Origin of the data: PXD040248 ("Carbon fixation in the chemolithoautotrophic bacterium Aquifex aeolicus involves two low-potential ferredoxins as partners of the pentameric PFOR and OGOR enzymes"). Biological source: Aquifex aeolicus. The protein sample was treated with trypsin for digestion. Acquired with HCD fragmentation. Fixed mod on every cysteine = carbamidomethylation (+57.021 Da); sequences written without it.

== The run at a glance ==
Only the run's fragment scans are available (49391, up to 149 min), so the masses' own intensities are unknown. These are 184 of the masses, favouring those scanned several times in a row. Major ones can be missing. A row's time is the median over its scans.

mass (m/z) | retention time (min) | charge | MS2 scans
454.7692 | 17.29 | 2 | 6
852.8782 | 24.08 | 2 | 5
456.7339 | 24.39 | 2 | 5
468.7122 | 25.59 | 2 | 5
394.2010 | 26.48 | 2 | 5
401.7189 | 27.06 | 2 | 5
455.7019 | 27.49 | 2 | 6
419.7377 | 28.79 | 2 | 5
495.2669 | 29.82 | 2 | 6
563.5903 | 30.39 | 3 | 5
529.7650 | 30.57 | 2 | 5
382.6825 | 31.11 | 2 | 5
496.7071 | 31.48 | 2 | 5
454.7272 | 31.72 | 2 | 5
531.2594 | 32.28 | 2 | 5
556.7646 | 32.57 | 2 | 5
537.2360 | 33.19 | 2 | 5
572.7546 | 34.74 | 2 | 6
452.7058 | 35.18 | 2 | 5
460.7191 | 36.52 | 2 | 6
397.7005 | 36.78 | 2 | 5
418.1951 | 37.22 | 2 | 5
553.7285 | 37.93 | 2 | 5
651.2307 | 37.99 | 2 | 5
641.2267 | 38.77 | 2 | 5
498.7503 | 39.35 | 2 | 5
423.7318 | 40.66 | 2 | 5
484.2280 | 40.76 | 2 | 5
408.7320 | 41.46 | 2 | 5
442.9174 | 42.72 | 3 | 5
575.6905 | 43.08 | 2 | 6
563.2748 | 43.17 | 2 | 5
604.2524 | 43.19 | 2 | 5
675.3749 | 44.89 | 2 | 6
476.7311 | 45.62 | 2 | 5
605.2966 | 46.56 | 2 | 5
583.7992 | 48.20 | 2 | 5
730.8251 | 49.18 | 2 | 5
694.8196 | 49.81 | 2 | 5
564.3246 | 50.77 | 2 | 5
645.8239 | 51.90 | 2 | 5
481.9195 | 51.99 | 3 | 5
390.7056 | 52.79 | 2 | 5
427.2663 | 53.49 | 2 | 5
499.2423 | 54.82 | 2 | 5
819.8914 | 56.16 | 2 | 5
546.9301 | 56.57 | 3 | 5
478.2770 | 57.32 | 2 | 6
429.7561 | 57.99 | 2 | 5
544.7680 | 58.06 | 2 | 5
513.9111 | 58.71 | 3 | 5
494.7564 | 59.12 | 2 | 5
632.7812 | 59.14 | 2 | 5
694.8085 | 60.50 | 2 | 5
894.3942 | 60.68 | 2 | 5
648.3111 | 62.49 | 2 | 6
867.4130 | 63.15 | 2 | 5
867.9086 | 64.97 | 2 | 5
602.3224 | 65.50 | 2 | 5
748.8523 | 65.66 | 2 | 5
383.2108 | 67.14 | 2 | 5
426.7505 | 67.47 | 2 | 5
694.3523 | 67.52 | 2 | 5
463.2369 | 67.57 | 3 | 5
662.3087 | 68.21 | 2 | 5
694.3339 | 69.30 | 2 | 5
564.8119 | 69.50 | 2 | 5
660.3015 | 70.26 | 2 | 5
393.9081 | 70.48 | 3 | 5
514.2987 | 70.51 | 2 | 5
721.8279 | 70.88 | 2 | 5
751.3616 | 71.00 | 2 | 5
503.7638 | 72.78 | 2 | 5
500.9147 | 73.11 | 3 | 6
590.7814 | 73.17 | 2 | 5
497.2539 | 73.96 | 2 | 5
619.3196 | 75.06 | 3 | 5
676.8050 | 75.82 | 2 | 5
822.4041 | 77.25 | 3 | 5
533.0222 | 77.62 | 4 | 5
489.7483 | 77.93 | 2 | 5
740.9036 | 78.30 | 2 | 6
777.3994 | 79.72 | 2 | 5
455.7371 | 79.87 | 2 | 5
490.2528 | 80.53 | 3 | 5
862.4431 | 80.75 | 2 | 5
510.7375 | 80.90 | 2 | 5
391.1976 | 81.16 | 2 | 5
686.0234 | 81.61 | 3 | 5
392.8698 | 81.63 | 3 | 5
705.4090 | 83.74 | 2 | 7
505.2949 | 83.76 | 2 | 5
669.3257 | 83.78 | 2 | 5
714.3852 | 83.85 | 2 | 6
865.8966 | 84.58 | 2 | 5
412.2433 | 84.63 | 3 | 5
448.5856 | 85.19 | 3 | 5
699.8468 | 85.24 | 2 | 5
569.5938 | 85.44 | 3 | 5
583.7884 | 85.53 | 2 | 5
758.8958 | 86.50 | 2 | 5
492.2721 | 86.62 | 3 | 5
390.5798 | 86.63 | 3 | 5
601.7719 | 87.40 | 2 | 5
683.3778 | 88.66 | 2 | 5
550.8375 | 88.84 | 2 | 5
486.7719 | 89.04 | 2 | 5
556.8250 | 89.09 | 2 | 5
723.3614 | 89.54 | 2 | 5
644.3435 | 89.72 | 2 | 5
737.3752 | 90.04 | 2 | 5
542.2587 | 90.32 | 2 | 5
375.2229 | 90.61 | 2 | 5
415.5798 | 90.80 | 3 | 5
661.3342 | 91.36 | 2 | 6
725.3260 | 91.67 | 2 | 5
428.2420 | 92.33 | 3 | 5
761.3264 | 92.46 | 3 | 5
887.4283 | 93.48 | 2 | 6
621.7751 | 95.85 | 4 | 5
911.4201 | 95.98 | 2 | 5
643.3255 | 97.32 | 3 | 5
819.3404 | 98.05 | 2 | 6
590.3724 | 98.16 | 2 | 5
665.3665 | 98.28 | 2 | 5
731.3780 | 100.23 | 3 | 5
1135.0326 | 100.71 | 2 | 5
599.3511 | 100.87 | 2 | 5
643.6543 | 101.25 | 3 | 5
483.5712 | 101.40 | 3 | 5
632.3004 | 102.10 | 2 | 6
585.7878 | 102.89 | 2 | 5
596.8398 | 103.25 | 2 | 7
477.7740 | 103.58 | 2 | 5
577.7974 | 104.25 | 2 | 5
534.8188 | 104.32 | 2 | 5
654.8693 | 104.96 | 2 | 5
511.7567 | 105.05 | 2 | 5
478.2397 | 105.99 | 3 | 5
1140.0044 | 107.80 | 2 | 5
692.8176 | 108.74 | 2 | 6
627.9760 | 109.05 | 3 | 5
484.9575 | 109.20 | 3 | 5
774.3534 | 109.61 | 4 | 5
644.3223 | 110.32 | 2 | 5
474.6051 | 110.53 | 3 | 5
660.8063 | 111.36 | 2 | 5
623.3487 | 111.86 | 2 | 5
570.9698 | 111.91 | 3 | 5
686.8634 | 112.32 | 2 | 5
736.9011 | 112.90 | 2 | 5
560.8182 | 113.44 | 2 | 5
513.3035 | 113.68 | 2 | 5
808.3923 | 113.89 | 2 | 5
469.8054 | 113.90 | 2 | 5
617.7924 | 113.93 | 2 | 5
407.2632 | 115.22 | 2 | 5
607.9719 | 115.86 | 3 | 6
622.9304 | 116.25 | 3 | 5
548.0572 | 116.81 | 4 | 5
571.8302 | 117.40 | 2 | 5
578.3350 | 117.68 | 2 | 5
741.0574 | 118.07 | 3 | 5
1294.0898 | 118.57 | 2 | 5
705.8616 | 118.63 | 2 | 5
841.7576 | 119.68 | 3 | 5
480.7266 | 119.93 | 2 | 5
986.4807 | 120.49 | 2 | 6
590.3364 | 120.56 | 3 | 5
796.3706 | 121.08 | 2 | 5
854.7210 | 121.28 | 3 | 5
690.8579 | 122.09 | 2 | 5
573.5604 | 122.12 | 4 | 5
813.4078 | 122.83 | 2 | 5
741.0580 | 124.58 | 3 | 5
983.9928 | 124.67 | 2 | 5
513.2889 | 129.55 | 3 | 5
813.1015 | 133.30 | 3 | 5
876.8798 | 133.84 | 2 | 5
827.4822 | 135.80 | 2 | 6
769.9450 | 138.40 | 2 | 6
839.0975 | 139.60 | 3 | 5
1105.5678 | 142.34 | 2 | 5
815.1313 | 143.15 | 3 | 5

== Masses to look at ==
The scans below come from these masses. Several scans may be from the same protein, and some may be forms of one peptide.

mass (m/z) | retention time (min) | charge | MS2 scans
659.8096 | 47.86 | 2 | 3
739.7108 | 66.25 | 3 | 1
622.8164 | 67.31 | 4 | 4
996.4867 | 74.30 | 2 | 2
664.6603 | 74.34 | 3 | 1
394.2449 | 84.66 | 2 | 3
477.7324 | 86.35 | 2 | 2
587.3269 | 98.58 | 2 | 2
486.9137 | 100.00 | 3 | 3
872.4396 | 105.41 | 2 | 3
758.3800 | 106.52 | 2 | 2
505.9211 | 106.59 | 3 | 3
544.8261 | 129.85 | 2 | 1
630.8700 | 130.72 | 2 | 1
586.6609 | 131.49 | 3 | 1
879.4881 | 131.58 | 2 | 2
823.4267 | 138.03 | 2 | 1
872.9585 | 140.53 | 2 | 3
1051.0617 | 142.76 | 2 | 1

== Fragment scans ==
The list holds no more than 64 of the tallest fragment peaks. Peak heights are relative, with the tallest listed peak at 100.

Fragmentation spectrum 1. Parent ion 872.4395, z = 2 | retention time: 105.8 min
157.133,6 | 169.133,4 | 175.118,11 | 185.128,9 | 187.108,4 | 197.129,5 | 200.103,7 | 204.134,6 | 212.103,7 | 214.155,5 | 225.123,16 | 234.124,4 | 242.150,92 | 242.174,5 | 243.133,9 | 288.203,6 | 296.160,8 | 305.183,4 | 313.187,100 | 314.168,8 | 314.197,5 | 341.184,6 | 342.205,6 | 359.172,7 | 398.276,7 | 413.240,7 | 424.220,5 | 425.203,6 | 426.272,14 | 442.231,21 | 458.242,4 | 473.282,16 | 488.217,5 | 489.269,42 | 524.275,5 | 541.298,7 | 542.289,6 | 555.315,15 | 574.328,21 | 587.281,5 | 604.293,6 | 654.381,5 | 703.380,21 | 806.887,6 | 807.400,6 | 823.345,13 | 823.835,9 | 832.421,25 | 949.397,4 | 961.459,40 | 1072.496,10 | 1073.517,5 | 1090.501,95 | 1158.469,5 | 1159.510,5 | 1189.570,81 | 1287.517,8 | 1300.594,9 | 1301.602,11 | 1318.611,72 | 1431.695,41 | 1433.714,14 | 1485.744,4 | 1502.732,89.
Assigned peaks:
mz,ion
175.118,y1 +R
288.203,y2 +L
473.282,y4 +GQ
574.328,y5 +T
832.421,y7 +EE
961.459,y8 +E
1090.501,y9 +E
1189.570,y10 +V
1318.611,y11 +E
1431.695,y12 +L
1502.732,y13 +A
242.150,b2 +IQ
313.187,b3 +A
426.272,b4 +L
555.315,b5 +E
654.381,b6 +V
1072.496,y9-H2O
1300.594,y11-H2O
806.887,y14-H2O++
225.123,b2-NH3
296.160,b3-NH3
214.155,a2
398.276,a4
157.133,int. AL-CO
185.128,int. AL
200.103,int. QA
243.133,int. LE
314.168,int. ALE
413.240,int. ALEV
442.231,int. QALE
1301.602,y11-H2O iso1
Proposed peptide: IQALEVEEEETGQLR 99%
From: Ferrous iron transport protein B (feoB, O67296)

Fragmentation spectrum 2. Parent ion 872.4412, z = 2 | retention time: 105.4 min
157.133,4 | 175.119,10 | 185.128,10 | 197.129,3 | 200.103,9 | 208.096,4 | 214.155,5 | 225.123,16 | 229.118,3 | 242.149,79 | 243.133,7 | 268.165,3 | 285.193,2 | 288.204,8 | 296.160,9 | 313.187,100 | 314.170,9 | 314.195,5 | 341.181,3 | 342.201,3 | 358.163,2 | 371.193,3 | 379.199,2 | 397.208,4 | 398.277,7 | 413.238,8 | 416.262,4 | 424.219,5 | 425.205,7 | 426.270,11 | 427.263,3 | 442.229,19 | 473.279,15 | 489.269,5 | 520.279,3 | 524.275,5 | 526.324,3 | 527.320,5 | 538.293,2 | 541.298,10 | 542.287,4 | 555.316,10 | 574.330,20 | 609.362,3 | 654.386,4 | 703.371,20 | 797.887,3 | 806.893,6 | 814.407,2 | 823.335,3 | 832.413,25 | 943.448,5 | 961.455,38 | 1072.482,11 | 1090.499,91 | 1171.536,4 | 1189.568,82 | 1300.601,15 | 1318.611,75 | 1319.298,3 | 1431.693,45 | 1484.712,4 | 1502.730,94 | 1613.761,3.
The same precursor as scan 1 and at about the same time. Shared peaks include scan 1's y5, y7, y8, y9, y10, y11, y12 and y13.
Assigned peaks:
mz,ion
175.119,y1 +R
288.204,y2 +L
416.262,y3 +Q
473.279,y4 +G
574.330,y5 +T
703.371,y6 +E
832.413,y7 +E
961.455,y8 +E
1090.499,y9 +E
1189.568,y10 +V
1318.611,y11 +E
1431.693,y12 +L
1502.730,y13 +A
242.149,b2 +IQ
313.187,b3 +A
426.270,b4 +L
555.316,b5 +E
654.386,b6 +V
814.407,y7-H2O
943.448,y8-H2O
1072.482,y9-H2O
1300.601,y11-H2O
1484.712,y13-H2O
1613.761,y14-NH3
806.893,y14-H2O++
225.123,b2-NH3
296.160,b3-NH3
214.155,a2
285.193,a3
398.277,a4
527.320,a5
157.133,int. AL-CO
185.128,int. AL
200.103,int. QA
229.118,int. EV
243.133,int. LE
314.170,int. ALE
342.201,int. LEV
358.163,int. EVE
413.238,int. ALEV
442.229,int. QALE
Proposed peptide: IQALEVEEEETGQLR 99%
From: Ferrous iron transport protein B (feoB, O67296)

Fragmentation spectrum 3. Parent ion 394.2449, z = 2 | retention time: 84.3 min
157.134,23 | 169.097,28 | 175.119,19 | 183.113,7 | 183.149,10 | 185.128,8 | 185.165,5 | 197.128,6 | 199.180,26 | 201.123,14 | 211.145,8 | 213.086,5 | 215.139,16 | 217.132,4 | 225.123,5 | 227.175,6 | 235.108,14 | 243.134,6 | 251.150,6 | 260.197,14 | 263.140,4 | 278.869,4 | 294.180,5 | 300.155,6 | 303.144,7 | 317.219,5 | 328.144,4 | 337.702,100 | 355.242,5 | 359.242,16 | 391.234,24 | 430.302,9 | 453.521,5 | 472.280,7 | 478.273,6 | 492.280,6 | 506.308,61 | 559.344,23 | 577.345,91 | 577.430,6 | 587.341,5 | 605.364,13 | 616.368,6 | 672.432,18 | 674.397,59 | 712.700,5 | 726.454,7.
Assigned peaks:
mz,ion
175.119,y1 +R
359.242,y3 +LA
506.308,y4 +F
577.345,y5 +A
674.397,y6 +P
337.702,y6++
211.145,b2 +IP
183.149,a2
157.134,int. LA-CO
169.097,int. PA
185.128,int. LA
Proposed peptide: IPAFLAR 99%
From: Ferrous iron transport protein B (feoB, O67296)

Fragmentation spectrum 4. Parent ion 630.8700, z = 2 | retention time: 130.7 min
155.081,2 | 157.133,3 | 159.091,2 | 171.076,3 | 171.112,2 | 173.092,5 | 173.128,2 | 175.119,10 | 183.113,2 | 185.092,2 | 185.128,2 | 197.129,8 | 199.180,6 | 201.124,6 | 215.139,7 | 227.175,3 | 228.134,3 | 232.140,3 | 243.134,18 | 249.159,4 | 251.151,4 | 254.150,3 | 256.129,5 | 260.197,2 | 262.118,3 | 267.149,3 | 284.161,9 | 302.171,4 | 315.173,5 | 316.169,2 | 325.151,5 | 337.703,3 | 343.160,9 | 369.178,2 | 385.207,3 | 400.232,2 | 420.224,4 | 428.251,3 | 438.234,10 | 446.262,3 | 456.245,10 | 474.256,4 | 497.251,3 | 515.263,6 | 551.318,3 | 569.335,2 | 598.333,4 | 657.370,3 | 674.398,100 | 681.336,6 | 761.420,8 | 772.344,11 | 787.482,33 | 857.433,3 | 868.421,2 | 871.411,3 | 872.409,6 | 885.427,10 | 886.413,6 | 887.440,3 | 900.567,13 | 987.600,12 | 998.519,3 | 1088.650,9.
Compared with scan 3, this peptide measures about 473.25 Da heavier. Recurring here: scan 3's y1, y6 and y6++.
Assigned peaks:
mz,ion
175.119,y1 +R
674.398,y6
337.703,y6++
787.482,y7 +I
900.567,y8 +L
987.600,y9 +S
1088.650,y10 +T
173.092,b2 +AT
474.256,b5 +TSL
657.370,y6-NH3
155.081,b2-H2O
256.129,b3-H2O
343.160,b4-H2O
456.245,b5-H2O
569.335,b6-H2O
446.262,a5
157.133,int. LA-CO
173.128,int. SL-CO
183.113,int. SL-H2O
185.128,int. LA
199.180,int. LI-CO
201.124,int. SL
227.175,int. LI
284.161,int. TSL-H2O
302.171,int. TSL
Proposed peptide: ATTSLIPAFLAR 99%
From: Ferrous iron transport protein B (feoB, O67296)

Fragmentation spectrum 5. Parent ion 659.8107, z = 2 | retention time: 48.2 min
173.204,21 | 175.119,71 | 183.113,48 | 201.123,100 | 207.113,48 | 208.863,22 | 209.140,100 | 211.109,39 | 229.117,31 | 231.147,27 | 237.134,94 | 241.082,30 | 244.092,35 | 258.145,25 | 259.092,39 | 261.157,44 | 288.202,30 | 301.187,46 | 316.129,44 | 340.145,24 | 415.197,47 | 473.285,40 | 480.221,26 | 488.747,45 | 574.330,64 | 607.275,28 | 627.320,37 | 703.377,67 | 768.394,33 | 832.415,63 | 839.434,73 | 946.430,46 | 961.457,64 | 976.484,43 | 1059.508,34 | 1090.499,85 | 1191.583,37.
Compared with scan 1, the neutral mass is about 425.26 Da lighter. The peaks in common include scan 1's y1, y2, y4, y5, y7, y8 and y9. Shifted by that mass: scan 1's b6 to 229.117 (b2 here).
Assigned peaks:
mz,ion
175.119,y1 +R
288.202,y2 +L
473.285,y4 +GQ
574.330,y5 +T
703.377,y6 +E
832.415,y7 +E
961.457,y8 +E
1090.499,y9 +E
229.117,b2 +EV
211.109,b2-H2O
201.123,a2
Proposed peptide: EVEEEETGQLR 99%
From: Ferrous iron transport protein B (feoB, O67296)

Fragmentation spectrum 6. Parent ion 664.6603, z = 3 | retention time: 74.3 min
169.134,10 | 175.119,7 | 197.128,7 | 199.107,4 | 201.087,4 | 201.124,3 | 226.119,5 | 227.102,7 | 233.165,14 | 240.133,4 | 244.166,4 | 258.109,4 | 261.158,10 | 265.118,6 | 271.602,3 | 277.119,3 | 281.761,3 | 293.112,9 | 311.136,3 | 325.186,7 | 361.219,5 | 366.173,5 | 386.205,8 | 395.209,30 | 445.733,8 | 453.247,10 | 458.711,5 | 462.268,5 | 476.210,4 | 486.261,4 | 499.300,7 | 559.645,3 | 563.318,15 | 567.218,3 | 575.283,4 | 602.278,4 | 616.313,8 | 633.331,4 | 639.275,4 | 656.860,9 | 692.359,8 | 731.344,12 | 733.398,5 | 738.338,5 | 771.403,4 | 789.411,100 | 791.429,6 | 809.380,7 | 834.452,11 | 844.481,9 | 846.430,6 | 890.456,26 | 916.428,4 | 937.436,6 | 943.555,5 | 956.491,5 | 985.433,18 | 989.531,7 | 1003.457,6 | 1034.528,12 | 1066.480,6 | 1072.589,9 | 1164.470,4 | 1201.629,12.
Assigned peaks:
mz,ion
175.119,y1 +R
361.219,y3 +VS
462.268,y4 +T
563.318,y5 +T
692.359,y6 +E
789.411,y7 +P
395.209,y7++
890.456,y8 +T
445.733,y8++
989.531,y9 +V
197.128,b2 +PV
325.186,b3 +Q
453.247,b4 +Q
616.313,b5 +Y
731.344,b6 +D
916.428,b8 +QG
1003.457,b9 +S
771.403,y7-H2O
386.205,y7-H2O++
486.261,y9-H2O++
985.433,b9-H2O
169.134,a2
199.107,int. TP
201.124,int. VT
227.102,int. PE
Proposed peptide: PVQQYDQGSVTPETTVSR 99%
From: N(4)-bis(aminopropyl)spermidine synthase (bpsA, O67635)

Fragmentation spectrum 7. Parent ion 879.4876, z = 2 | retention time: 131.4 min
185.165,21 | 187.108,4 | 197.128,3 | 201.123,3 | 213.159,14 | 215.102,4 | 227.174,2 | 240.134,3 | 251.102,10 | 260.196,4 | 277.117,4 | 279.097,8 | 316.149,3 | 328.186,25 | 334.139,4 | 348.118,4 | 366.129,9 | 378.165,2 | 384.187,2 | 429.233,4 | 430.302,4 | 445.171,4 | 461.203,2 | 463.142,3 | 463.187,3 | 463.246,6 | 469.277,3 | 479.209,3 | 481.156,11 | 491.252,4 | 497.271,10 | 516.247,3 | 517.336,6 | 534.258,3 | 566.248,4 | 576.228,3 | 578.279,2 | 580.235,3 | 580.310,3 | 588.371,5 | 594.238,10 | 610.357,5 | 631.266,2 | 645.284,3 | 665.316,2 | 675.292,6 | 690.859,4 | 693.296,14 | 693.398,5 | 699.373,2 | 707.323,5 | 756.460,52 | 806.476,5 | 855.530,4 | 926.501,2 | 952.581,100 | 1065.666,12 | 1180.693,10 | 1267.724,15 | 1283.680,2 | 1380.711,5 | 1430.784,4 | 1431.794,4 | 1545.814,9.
Assigned peaks:
mz,ion
260.196,y2 +IK
430.302,y4 +GI
517.336,y5 +S
588.371,y6 +A
756.460,y8 +PA
855.530,y9 +V
952.581,y10 +P
1065.666,y11 +L
1180.693,y12 +D
1267.724,y13 +S
1430.784,y14 +Y
1545.814,y15 +D
213.159,b2 +IV
328.186,b3 +D
491.252,b4 +Y
578.279,b5 +S
675.292,b6-H2O
185.165,a2
187.108,int. VD-CO
197.128,int. PV
215.102,int. VD
227.174,int. II
240.134,int. PAA
251.102,int. YS
279.097,int. DY
316.149,int. SDL
348.118,int. DYS-H2O
366.129,int. DYS
378.165,int. VDY
384.187,int. PAASG
479.209,int. YSDL
481.156,int. DYSD
497.271,int. PAASGI
1431.794,y14 iso1
Proposed peptide: IVDYSDLPVPAASGIIK 99%
From: N(4)-bis(aminopropyl)spermidine synthase (bpsA, O67635)

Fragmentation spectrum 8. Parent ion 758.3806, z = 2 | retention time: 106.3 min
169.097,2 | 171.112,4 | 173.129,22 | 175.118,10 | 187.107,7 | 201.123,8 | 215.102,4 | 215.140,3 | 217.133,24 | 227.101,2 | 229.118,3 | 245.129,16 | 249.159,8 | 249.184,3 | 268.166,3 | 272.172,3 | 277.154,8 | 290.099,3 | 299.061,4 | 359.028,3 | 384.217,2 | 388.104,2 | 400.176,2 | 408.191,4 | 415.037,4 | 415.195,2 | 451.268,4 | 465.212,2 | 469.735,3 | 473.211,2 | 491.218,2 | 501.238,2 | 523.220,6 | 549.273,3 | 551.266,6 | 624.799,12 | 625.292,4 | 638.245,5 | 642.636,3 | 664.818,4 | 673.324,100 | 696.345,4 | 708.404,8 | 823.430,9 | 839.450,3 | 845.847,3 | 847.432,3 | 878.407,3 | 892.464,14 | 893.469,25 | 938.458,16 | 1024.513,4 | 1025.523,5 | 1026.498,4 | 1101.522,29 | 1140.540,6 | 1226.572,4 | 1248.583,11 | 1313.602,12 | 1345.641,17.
Assigned peaks:
mz,ion
175.118,y1 +R
451.268,y3 +LY
708.404,y5 +KE
823.430,y6 +D
938.458,y7 +D
469.735,y7++
1101.522,y8 +Y
551.266,y8++
1248.583,y9 +F
624.799,y9++
1345.641,y10 +P
673.324,y10++
171.112,b2 +GI
268.166,b3 +P
664.818,y10-NH3++
217.133,int. PF-CO
245.129,int. PF
249.159,int. LY-CO
277.154,int. LY
408.191,int. PFY
523.220,int. PFYD
638.245,int. PFYDD
Proposed peptide: GIPFYDDKELYR 99%
From: N(4)-bis(aminopropyl)spermidine synthase (bpsA, O67635)

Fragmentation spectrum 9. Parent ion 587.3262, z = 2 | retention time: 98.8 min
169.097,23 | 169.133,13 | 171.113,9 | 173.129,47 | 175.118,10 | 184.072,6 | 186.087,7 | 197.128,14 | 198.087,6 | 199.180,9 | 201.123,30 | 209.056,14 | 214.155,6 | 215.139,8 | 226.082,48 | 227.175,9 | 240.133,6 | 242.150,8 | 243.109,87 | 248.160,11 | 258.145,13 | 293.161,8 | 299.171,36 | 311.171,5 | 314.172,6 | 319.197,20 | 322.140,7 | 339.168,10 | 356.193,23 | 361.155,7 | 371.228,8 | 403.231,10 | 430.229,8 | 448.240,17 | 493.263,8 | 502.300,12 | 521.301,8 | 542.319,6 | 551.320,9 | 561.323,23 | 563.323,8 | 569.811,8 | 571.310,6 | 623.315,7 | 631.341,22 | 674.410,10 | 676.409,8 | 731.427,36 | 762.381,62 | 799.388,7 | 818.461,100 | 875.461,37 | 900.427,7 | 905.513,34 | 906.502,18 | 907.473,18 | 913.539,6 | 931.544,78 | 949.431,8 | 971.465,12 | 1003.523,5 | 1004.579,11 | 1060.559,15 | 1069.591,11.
Assigned peaks:
mz,ion
248.160,y2 +TK
319.197,y3 +A
448.240,y4 +E
561.323,y5 +L
674.410,y6 +L
731.427,y7 +G
818.461,y8 +S
931.544,y9 +L
243.109,b2 +NQ
356.193,b3 +L
430.229,y4-H2O
913.539,y9-H2O
521.301,y10-H2O++
226.082,b2-NH3
339.168,b3-NH3
171.113,int. GL
173.129,int. LS-CO
199.180,int. LL-CO
201.123,int. LS
214.155,int. QL-CO
227.175,int. LL
240.133,int. LSG-H2O
242.150,int. QL
258.145,int. LSG
314.172,int. LEA
371.228,int. LSGL
Proposed peptide: NQLSGLLEATK 99%
From: Ferrous iron transport protein B (feoB, O67296)

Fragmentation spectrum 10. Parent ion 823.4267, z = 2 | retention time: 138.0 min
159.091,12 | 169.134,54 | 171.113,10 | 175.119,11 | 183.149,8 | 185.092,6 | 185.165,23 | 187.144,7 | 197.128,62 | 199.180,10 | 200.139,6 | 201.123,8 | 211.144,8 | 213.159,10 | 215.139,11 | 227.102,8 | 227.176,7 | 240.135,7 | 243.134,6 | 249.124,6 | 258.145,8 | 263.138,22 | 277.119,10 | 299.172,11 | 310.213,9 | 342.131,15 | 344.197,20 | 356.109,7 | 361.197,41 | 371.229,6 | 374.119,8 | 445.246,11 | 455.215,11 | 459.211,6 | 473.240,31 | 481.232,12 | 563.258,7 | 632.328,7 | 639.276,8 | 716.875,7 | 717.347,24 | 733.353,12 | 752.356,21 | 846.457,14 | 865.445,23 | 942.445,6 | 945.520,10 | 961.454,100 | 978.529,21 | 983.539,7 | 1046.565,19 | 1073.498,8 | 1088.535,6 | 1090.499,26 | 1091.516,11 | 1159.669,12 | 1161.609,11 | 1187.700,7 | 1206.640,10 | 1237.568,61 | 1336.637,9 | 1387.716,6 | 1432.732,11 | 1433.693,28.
Assigned peaks:
mz,ion
175.119,y1 +R
361.197,y2 +W
563.258,y4 +SD
961.454,y8
481.232,y8++
1090.499,y9 +E
1237.568,y10 +F
1336.637,y11 +V
1433.693,y12 +P
717.347,y12++
213.159,b2 +LV
310.213,b3 +P
185.165,a2
240.135,int. GIS-H2O
258.145,int. GIS
344.197,int. PVF
473.240,int. PVFE
159.091,immonium W
Proposed peptide: LVPVFEPMGISDWR 99%
From: Ferrous iron transport protein B (feoB, O67296)

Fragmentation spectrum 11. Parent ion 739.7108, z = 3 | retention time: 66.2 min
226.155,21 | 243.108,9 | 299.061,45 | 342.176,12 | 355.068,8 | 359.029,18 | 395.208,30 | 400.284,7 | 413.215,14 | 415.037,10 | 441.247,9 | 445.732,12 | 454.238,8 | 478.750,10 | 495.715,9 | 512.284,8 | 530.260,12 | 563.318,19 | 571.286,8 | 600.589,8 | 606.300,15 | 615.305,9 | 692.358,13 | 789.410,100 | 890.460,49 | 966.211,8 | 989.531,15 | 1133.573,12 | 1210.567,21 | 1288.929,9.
Relative to scan 6, this peptide measures about 225.15 Da heavier. Shared peaks include scan 6's y5, y6, y7, y7++, y8, y8++ and y9.
Assigned peaks:
mz,ion
563.318,y5
692.358,y6 +E
789.410,y7 +P
395.208,y7++
890.460,y8 +T
445.732,y8++
989.531,y9 +V
1133.573,y11 +GS
226.155,b2 +PK
478.750,b8++
571.286,b10++ +QG
Proposed peptide: PKPVQQYDQGSVTPETTVSR 90%
From: N(4)-bis(aminopropyl)spermidine synthase (bpsA, O67635)

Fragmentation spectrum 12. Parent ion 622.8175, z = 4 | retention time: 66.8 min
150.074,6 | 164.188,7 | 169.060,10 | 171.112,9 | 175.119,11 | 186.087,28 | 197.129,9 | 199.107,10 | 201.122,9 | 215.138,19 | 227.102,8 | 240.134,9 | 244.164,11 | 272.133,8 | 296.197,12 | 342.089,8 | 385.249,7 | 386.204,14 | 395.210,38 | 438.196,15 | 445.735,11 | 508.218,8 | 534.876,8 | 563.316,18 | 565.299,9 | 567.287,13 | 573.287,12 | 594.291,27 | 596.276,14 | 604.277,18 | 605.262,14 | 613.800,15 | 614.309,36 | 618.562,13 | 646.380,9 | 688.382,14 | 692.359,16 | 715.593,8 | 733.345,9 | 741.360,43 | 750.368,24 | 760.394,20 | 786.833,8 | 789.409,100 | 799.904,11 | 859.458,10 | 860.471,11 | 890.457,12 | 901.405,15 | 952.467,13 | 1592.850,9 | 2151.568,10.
Relative to scan 11, the neutral mass is about 271.13 Da heavier. Recurring here: that scan's y5, y6, y7, y7++, y8 and y8++. Shifted by that mass, divided by the ion's charge: scan 11's b8++ to 614.309 (b10++ here).
Assigned peaks:
mz,ion
175.119,y1 +R
563.316,y5
692.359,y6 +E
789.409,y7 +P
395.210,y7++
890.457,y8 +T
445.735,y8++
567.287,y11++ +GSV
272.133,b2 +DR
614.309,b10++
750.368,b13++ +QGS
799.904,b14++ +V
386.204,y7-H2O++
741.360,b13-H2O++
618.562,p-NH3++++
171.112,int. TP-CO
186.087,int. QG
197.129,int. PV
199.107,int. TP
201.122,int. VT
227.102,int. PE
Proposed peptide: DRPKPVQQYDQGSVTPETTVSR 90%
From: N(4)-bis(aminopropyl)spermidine synthase (bpsA, O67635)

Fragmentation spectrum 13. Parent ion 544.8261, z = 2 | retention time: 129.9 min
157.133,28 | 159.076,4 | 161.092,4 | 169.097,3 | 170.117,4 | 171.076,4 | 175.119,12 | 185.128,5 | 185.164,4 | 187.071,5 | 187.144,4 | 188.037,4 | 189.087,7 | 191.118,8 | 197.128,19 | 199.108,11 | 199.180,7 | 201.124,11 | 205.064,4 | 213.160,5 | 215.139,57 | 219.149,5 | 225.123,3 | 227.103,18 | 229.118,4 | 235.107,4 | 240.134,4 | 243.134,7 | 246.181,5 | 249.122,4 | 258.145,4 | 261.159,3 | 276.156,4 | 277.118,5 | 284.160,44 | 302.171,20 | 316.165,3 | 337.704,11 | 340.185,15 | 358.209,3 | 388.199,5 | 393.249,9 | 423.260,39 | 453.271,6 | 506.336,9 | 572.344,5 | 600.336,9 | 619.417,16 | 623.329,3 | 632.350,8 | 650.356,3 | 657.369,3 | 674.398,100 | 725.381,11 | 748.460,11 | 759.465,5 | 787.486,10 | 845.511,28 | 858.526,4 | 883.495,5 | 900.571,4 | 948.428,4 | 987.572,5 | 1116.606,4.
Against scan 4, the neutral mass is about 172.09 Da lighter. Recurring here: scan 4's y1, y6, y6++, y7 and y8. Moved by the same mass: that scan's b5 to 302.171 (b3 here).
Assigned peaks:
mz,ion
175.119,y1 +R
674.398,y6
337.704,y6++
787.486,y7 +I
900.571,y8 +L
189.087,b2 +TS
302.171,b3 +L
657.369,y6-NH3
171.076,b2-H2O
284.160,b3-H2O
161.092,a2
316.165,int. PAF
Proposed peptide: TSLIPAFLAR 60%; or EIPEILFVK via the M+1 peak 10%
Different peptides fit this precursor.
From: Ferrous iron transport protein B (feoB, O67296), if the peptide is right

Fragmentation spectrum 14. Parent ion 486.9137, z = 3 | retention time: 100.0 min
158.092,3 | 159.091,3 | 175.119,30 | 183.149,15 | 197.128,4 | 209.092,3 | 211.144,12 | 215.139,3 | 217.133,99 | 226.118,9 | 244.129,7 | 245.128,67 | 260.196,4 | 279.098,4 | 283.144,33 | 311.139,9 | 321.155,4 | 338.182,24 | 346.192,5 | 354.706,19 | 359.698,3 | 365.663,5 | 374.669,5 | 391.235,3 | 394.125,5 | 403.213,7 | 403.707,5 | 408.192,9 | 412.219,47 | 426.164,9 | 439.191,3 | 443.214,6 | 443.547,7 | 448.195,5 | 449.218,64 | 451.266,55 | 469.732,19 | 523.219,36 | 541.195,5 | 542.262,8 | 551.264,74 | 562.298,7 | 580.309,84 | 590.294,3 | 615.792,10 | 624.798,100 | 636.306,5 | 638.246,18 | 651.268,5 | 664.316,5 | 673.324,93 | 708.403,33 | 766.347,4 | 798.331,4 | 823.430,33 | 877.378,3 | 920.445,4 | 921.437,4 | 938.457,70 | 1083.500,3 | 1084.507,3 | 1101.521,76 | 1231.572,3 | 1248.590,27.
Against scan 8, the neutral mass is about 57.03 Da lighter. Recurring here: scan 8's y6, y7, y7++, y8, y8++, y9, y9++ and y10++. Shifted by that mass: scan 8's b3 to 211.144 (b2 here).
Assigned peaks:
mz,ion
175.119,y1 +R
338.182,y2 +Y
451.266,y3 +L
580.309,y4 +E
708.403,y5 +K
354.706,y5++
823.430,y6 +D
412.219,y6++
938.457,y7 +D
469.732,y7++
1101.521,y8 +Y
551.264,y8++
1248.590,y9 +F
624.798,y9++
673.324,y10++ +P
449.218,y10+++
211.144,b2 +IP
636.306,b5 +FYD
158.092,y1-NH3
321.155,y2-NH3
562.298,y4-H2O
346.192,y5-NH3++
403.213,y6-H2O++
403.707,y6-NH3++
920.445,y7-H2O
921.437,y7-NH3
1083.500,y8-H2O
542.262,y8-H2O++
1231.572,y9-NH3
615.792,y9-H2O++
664.316,y10-H2O++
183.149,a2
217.133,int. PF-CO
244.129,int. DK
245.128,int. PF
279.098,int. YD
283.144,int. FY-CO
311.139,int. FY
394.125,int. YDD
408.192,int. PFY
426.164,int. FYD
523.219,int. PFYD
541.195,int. FYDD
638.246,int. PFYDD
1084.507,y8-H2O iso1
Proposed peptide: IPFYDDKELYR 99%
From: N(4)-bis(aminopropyl)spermidine synthase (bpsA, O67635)

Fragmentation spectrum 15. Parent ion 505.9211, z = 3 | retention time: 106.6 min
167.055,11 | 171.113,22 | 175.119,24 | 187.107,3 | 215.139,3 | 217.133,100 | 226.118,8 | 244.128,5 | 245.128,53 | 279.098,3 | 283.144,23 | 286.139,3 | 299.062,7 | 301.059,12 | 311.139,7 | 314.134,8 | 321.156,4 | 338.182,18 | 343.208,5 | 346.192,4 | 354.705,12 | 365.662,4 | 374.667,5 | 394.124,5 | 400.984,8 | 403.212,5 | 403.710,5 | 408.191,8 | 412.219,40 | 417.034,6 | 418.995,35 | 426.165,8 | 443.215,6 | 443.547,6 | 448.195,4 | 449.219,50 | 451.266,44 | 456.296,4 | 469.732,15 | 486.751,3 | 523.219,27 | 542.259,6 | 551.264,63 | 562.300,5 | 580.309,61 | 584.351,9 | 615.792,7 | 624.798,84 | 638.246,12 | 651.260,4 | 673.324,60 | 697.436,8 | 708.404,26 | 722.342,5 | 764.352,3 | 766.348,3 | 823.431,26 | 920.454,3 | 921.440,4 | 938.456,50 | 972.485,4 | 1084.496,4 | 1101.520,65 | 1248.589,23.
The same neutral mass as scan 8, in a different charge state and at about the same time. Recurring here: scan 8's y6, y7, y7++, y8, y8++, y9, y9++ and y10++.
Assigned peaks:
mz,ion
175.119,y1 +R
338.182,y2 +Y
451.266,y3 +L
580.309,y4 +E
708.404,y5 +K
354.705,y5++
823.431,y6 +D
412.219,y6++
938.456,y7 +D
469.732,y7++
1101.520,y8 +Y
551.264,y8++
1248.589,y9 +F
624.798,y9++
673.324,y10++ +P
449.219,y10+++
171.113,b2 +GI
321.156,y2-NH3
562.300,y4-H2O
346.192,y5-NH3++
403.212,y6-H2O++
403.710,y6-NH3++
920.454,y7-H2O
1084.496,y8-NH3
542.259,y8-H2O++
615.792,y9-H2O++
217.133,int. PF-CO
244.128,int. DK
245.128,int. PF
279.098,int. YD
283.144,int. FY-CO
311.139,int. FY
394.124,int. YDD
408.191,int. PFY
426.165,int. FYD
523.219,int. PFYD
638.246,int. PFYDD
Proposed peptide: GIPFYDDKELYR 99%
From: N(4)-bis(aminopropyl)spermidine synthase (bpsA, O67635)

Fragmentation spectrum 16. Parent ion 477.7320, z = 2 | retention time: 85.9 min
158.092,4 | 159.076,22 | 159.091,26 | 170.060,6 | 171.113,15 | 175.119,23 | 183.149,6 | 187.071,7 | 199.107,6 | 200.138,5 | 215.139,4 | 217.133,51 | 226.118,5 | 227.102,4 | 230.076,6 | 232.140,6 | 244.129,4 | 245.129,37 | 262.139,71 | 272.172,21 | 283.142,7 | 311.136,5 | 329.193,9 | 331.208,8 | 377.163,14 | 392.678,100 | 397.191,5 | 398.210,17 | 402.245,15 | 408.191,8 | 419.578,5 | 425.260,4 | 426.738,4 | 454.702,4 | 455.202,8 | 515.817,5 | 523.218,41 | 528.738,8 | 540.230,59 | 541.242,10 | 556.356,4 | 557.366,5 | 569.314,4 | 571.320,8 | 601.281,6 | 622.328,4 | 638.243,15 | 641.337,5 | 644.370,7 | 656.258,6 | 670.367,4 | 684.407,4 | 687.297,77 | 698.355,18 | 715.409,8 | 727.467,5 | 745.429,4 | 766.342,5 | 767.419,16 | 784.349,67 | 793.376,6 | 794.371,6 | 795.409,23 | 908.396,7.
Relative to scan 15, the neutral mass is about 561.29 Da lighter. The peaks in common include that scan's b2. Shifted by that mass, divided by the ion's charge: that scan's y6 to 262.139 (y2 here), y7 to 377.163 (y3 here), y8 to 540.230 (y4 here), y9 to 687.297 (y5 here), y10++ to 392.678 (y6++ here).
Assigned peaks:
mz,ion
262.139,y2 +DK
377.163,y3 +D
540.230,y4 +Y
687.297,y5 +F
784.349,y6 +P
392.678,y6++
171.113,b2 +GI
244.129,y2-H2O
766.342,y6-H2O
217.133,int. PF-CO
245.129,int. PF
283.142,int. FY-CO
311.136,int. FY
408.191,int. PFY
523.218,int. PFYD
638.243,int. PFYDD
Proposed peptide: GIPFYDDK 99%
From: N(4)-bis(aminopropyl)spermidine synthase (bpsA, O67635)

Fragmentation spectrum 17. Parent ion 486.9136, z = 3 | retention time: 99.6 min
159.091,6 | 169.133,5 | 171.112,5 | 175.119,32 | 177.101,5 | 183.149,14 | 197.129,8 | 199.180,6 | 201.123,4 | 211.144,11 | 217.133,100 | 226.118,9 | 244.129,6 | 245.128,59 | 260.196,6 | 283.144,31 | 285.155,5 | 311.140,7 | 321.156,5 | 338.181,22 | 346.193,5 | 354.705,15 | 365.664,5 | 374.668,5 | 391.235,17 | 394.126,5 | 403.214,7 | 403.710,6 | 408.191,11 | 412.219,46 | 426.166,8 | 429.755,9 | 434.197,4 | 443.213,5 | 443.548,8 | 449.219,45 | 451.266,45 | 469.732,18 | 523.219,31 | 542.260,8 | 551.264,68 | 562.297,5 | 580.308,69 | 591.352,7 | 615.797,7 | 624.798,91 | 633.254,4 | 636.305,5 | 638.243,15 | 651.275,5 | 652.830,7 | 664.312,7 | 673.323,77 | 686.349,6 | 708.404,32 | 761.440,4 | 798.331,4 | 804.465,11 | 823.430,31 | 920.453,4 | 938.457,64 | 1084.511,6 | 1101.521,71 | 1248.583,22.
The same precursor as scan 14 and at about the same time. Shared peaks include scan 14's y7, y7++, y8, y8++, y9, y9++, y10++ and y10+++.
Assigned peaks:
mz,ion
175.119,y1 +R
338.181,y2 +Y
451.266,y3 +L
580.308,y4 +E
708.404,y5 +K
354.705,y5++
823.430,y6 +D
412.219,y6++
938.457,y7 +D
469.732,y7++
1101.521,y8 +Y
551.264,y8++
1248.583,y9 +F
624.798,y9++
673.323,y10++ +P
449.219,y10+++
211.144,b2 +IP
636.305,b5 +FYD
321.156,y2-NH3
562.297,y4-H2O
346.193,y5-NH3++
403.214,y6-H2O++
920.453,y7-H2O
542.260,y8-H2O++
615.797,y9-H2O++
183.149,a2
217.133,int. PF-CO
244.129,int. DK
245.128,int. PF
283.144,int. FY-CO
311.140,int. FY
394.126,int. YDD
408.191,int. PFY
426.166,int. FYD
523.219,int. PFYD
638.243,int. PFYDD
Proposed peptide: IPFYDDKELYR 99%
From: N(4)-bis(aminopropyl)spermidine synthase (bpsA, O67635)

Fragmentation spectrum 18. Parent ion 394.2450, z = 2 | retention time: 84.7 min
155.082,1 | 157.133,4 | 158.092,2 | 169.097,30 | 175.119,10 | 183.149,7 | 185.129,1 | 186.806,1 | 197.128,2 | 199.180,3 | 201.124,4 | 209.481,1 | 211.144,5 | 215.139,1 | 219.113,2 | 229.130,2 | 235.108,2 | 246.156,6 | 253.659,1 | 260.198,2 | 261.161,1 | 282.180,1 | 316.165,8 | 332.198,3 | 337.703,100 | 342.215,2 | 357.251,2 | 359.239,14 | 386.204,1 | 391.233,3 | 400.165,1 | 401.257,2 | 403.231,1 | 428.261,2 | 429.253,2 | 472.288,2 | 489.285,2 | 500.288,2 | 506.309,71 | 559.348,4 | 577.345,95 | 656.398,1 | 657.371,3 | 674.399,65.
The same precursor as scan 3 and at about the same time. The peaks in common include scan 3's b2, y1, y3, y4, y5, y6 and y6++.
Assigned peaks:
mz,ion
175.119,y1 +R
246.156,y2 +A
359.239,y3 +L
506.309,y4 +F
253.659,y4++
577.345,y5 +A
674.399,y6 +P
337.703,y6++
211.144,b2 +IP
282.180,b3 +A
429.253,b4 +F
158.092,y1-NH3
229.130,y2-NH3
342.215,y3-NH3
489.285,y4-NH3
657.371,y6-NH3
183.149,a2
401.257,a4
157.133,int. LA-CO
169.097,int. PA
185.129,int. LA
219.113,int. AF
261.161,int. FL
316.165,int. PAF
332.198,int. AFL
403.231,int. AFLA
500.288,int. PAFLA
Proposed peptide: IPAFLAR 99%
From: Ferrous iron transport protein B (feoB, O67296)

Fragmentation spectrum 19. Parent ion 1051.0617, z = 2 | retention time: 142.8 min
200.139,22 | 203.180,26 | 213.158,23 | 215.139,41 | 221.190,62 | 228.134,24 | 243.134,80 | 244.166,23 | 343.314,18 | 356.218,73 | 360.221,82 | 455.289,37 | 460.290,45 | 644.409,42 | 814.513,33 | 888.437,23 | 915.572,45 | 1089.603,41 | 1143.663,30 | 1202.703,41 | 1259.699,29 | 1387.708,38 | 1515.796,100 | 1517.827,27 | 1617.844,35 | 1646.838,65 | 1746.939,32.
Assigned peaks:
mz,ion
460.290,y4
644.409,y6 +AI
814.513,y8 +GL
915.572,y9 +T
1143.663,y11 +DL
1515.796,y15
1646.838,y16 +M
243.134,b2 +EI
356.218,b3 +I
455.289,b4 +V
215.139,a2
213.158,int. IV
Proposed peptide: EIIVMGAEDDLTGLAIALTR 90%
From: N(4)-bis(aminopropyl)spermidine synthase (bpsA, O67635)

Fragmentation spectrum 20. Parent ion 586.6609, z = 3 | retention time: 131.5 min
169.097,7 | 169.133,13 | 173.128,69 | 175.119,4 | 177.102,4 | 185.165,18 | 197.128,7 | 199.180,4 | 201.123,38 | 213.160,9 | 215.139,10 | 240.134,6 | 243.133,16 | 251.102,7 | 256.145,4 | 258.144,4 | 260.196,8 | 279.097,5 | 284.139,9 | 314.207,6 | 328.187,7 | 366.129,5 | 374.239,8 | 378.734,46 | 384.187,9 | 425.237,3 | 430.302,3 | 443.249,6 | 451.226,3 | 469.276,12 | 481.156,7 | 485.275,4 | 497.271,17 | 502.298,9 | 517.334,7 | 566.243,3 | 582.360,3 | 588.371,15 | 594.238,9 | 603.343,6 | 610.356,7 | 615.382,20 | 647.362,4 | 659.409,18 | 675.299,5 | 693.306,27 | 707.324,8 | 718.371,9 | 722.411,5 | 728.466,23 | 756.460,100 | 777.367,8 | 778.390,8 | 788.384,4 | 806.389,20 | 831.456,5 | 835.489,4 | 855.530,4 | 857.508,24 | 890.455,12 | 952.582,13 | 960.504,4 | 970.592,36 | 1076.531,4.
Same neutral mass as scan 7, in a different charge state and at about the same time. Recurring here: that scan's b3, y2, y4, y5, y6, y8, y9 and y10.
Assigned peaks:
mz,ion
260.196,y2 +IK
430.302,y4 +GI
517.334,y5 +S
588.371,y6 +A
659.409,y7 +A
756.460,y8 +P
378.734,y8++
855.530,y9 +V
952.582,y10 +P
213.160,b2 +IV
328.187,b3 +D
693.306,b6 +YSD
806.389,b7 +L
675.299,b6-H2O
788.384,b7-H2O
185.165,a2
240.134,int. PAA
258.144,int. SGI
366.129,int. DYS
384.187,int. PAASG
425.237,int. DLPV
481.156,int. DYSD
497.271,int. PAASGI
Proposed peptide: IVDYSDLPVPAASGIIK 99%
From: N(4)-bis(aminopropyl)spermidine synthase (bpsA, O67635)
Probably co-isolated: TVLEILQNIK/2 at m/z 585.86, with b2 201.123, b3 314.207, y3 374.239, b4 443.249, y4 502.298, y5 615.382, y6 728.466, y7 857.508, y8 970.592

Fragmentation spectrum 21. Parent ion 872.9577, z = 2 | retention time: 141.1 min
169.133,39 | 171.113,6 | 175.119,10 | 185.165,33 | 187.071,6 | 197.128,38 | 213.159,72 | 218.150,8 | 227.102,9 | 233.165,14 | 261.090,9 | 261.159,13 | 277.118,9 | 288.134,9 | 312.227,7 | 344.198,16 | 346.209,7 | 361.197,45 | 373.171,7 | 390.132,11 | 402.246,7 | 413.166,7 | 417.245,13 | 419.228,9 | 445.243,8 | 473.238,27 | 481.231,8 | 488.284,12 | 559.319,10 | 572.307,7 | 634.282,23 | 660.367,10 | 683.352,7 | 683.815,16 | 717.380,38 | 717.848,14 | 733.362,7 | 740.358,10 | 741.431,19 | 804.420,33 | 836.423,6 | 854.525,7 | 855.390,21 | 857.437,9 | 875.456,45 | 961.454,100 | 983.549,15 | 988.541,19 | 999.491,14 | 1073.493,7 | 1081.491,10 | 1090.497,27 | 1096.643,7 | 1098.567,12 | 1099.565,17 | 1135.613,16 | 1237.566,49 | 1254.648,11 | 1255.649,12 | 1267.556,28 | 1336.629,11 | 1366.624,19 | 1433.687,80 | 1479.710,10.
Against scan 10, this peptide measures about 99.06 Da heavier. Shared peaks include scan 10's y1, y2, y8, y8++, y9, y10, y11 and y12. Shifted by that mass: that scan's b2 to 312.227 (b3 here).
Assigned peaks:
mz,ion
175.119,y1 +R
361.197,y2 +W
733.362,y6
961.454,y8 +PM
481.231,y8++
1090.497,y9 +E
1237.566,y10 +F
1336.629,y11 +V
1433.687,y12 +P
213.159,b2 +VL
312.227,b3 +V
185.165,a2
344.198,int. PVF
373.171,int. GISD
473.238,int. PVFE
Proposed peptide: VLVPVFEPMGISDWR 99%
From: Ferrous iron transport protein B (feoB, O67296)
Probably co-isolated: GLVEHFGDPEGEVLFIASGTAAAQAK/3 at m/z 872.11, with b2 171.113, y2 218.150, y3 346.209, y4 417.245, y5 488.284, y6 559.319, y7 660.367, b6 683.352, y9 804.420, y10 875.456, y11 988.541, b10 1081.491, y12 1135.613, b12 1267.556, b13 1366.624, b14 1479.710

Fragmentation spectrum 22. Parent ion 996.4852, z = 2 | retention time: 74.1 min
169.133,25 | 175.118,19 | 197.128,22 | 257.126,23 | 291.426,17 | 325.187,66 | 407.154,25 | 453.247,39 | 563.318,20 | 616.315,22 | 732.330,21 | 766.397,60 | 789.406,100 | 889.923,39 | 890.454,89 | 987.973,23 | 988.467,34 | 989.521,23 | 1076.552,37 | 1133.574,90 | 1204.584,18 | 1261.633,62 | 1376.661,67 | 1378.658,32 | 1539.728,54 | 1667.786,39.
The same neutral mass as scan 6, at another charge and at about the same time. The peaks in common include scan 6's b3, b4, b5, y1, y5, y7, y8 and y9.
Assigned peaks:
mz,ion
175.118,y1 +R
563.318,y5
789.406,y7 +PE
890.454,y8 +T
989.521,y9 +V
1076.552,y10 +S
1133.574,y11 +G
1261.633,y12 +Q
1376.661,y13 +D
1539.728,y14 +Y
1667.786,y15 +Q
197.128,b2 +PV
325.187,b3 +Q
453.247,b4 +Q
616.315,b5 +Y
889.923,y16-NH3++
169.133,a2
987.973,p-NH3++
257.126,int. QQ
407.154,int. QYD
988.467,p-NH3++ iso1
Proposed peptide: PVQQYDQGSVTPETTVSR 99%
From: N(4)-bis(aminopropyl)spermidine synthase (bpsA, O67635)

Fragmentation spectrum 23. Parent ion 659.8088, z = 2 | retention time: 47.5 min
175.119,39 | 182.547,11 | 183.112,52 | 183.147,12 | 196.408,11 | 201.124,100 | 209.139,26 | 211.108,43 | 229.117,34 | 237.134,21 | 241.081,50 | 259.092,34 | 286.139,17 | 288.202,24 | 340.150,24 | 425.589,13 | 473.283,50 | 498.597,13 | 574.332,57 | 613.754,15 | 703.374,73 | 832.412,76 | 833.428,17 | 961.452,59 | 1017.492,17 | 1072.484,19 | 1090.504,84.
The same precursor as scan 5. Recurring here: scan 5's y1, y2, y4, y5, y6, y7, y8 and y9.
Assigned peaks:
mz,ion
175.119,y1 +R
288.202,y2 +L
473.283,y4 +GQ
574.332,y5 +T
703.374,y6 +E
832.412,y7 +E
961.452,y8 +E
1090.504,y9 +E
229.117,b2 +EV
1072.484,y9-H2O
211.108,b2-H2O
340.150,b3-H2O
201.124,a2
241.081,int. EE-H2O
259.092,int. EE
Proposed peptide: EVEEEETGQLR 99%
From: Ferrous iron transport protein B (feoB, O67296)

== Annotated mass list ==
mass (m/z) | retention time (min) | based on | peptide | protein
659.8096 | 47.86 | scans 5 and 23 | EVEEEETGQLR | feoB
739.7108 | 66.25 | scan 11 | PKPVQQYDQGSVTPETTVSR | bpsA
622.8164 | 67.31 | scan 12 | DRPKPVQQYDQGSVTPETTVSR | bpsA
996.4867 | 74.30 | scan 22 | PVQQYDQGSVTPETTVSR | bpsA
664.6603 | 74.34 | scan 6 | PVQQYDQGSVTPETTVSR | bpsA
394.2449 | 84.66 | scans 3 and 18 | IPAFLAR | feoB
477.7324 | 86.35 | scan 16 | GIPFYDDK | bpsA
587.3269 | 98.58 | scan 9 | NQLSGLLEATK | feoB
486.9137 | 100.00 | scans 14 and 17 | IPFYDDKELYR | bpsA
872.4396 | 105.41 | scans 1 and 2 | IQALEVEEEETGQLR | feoB
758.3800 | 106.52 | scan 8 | GIPFYDDKELYR | bpsA
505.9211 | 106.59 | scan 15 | GIPFYDDKELYR | bpsA
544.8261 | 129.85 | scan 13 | TSLIPAFLAR (uncertain) | feoB, if the peptide is right
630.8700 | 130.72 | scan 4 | ATTSLIPAFLAR | feoB
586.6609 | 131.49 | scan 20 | IVDYSDLPVPAASGIIK | bpsA
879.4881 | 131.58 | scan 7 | IVDYSDLPVPAASGIIK | bpsA
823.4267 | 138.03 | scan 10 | LVPVFEPMGISDWR | feoB
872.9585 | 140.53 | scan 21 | VLVPVFEPMGISDWR | feoB
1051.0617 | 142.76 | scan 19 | EIIVMGAEDDLTGLAIALTR | bpsA

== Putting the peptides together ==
- Scans 1, 2, 3, 4, 5, 9, 10, 18, 21 and 23: 7 peptides of Ferrous iron transport protein B (feoB, O67296). These scans cover residues 533-559, 590-600 and 611-625 of its 689 residues. Scan 13 may belong here too.
- Scans 6, 7, 8, 11, 12, 14, 15, 16, 17, 19, 20 and 22: 8 peptides of N(4)-bis(aminopropyl)spermidine synthase (bpsA, O67635). These scans cover residues 40-56, 102-113, 121-142 and 156-175 of its 355 residues.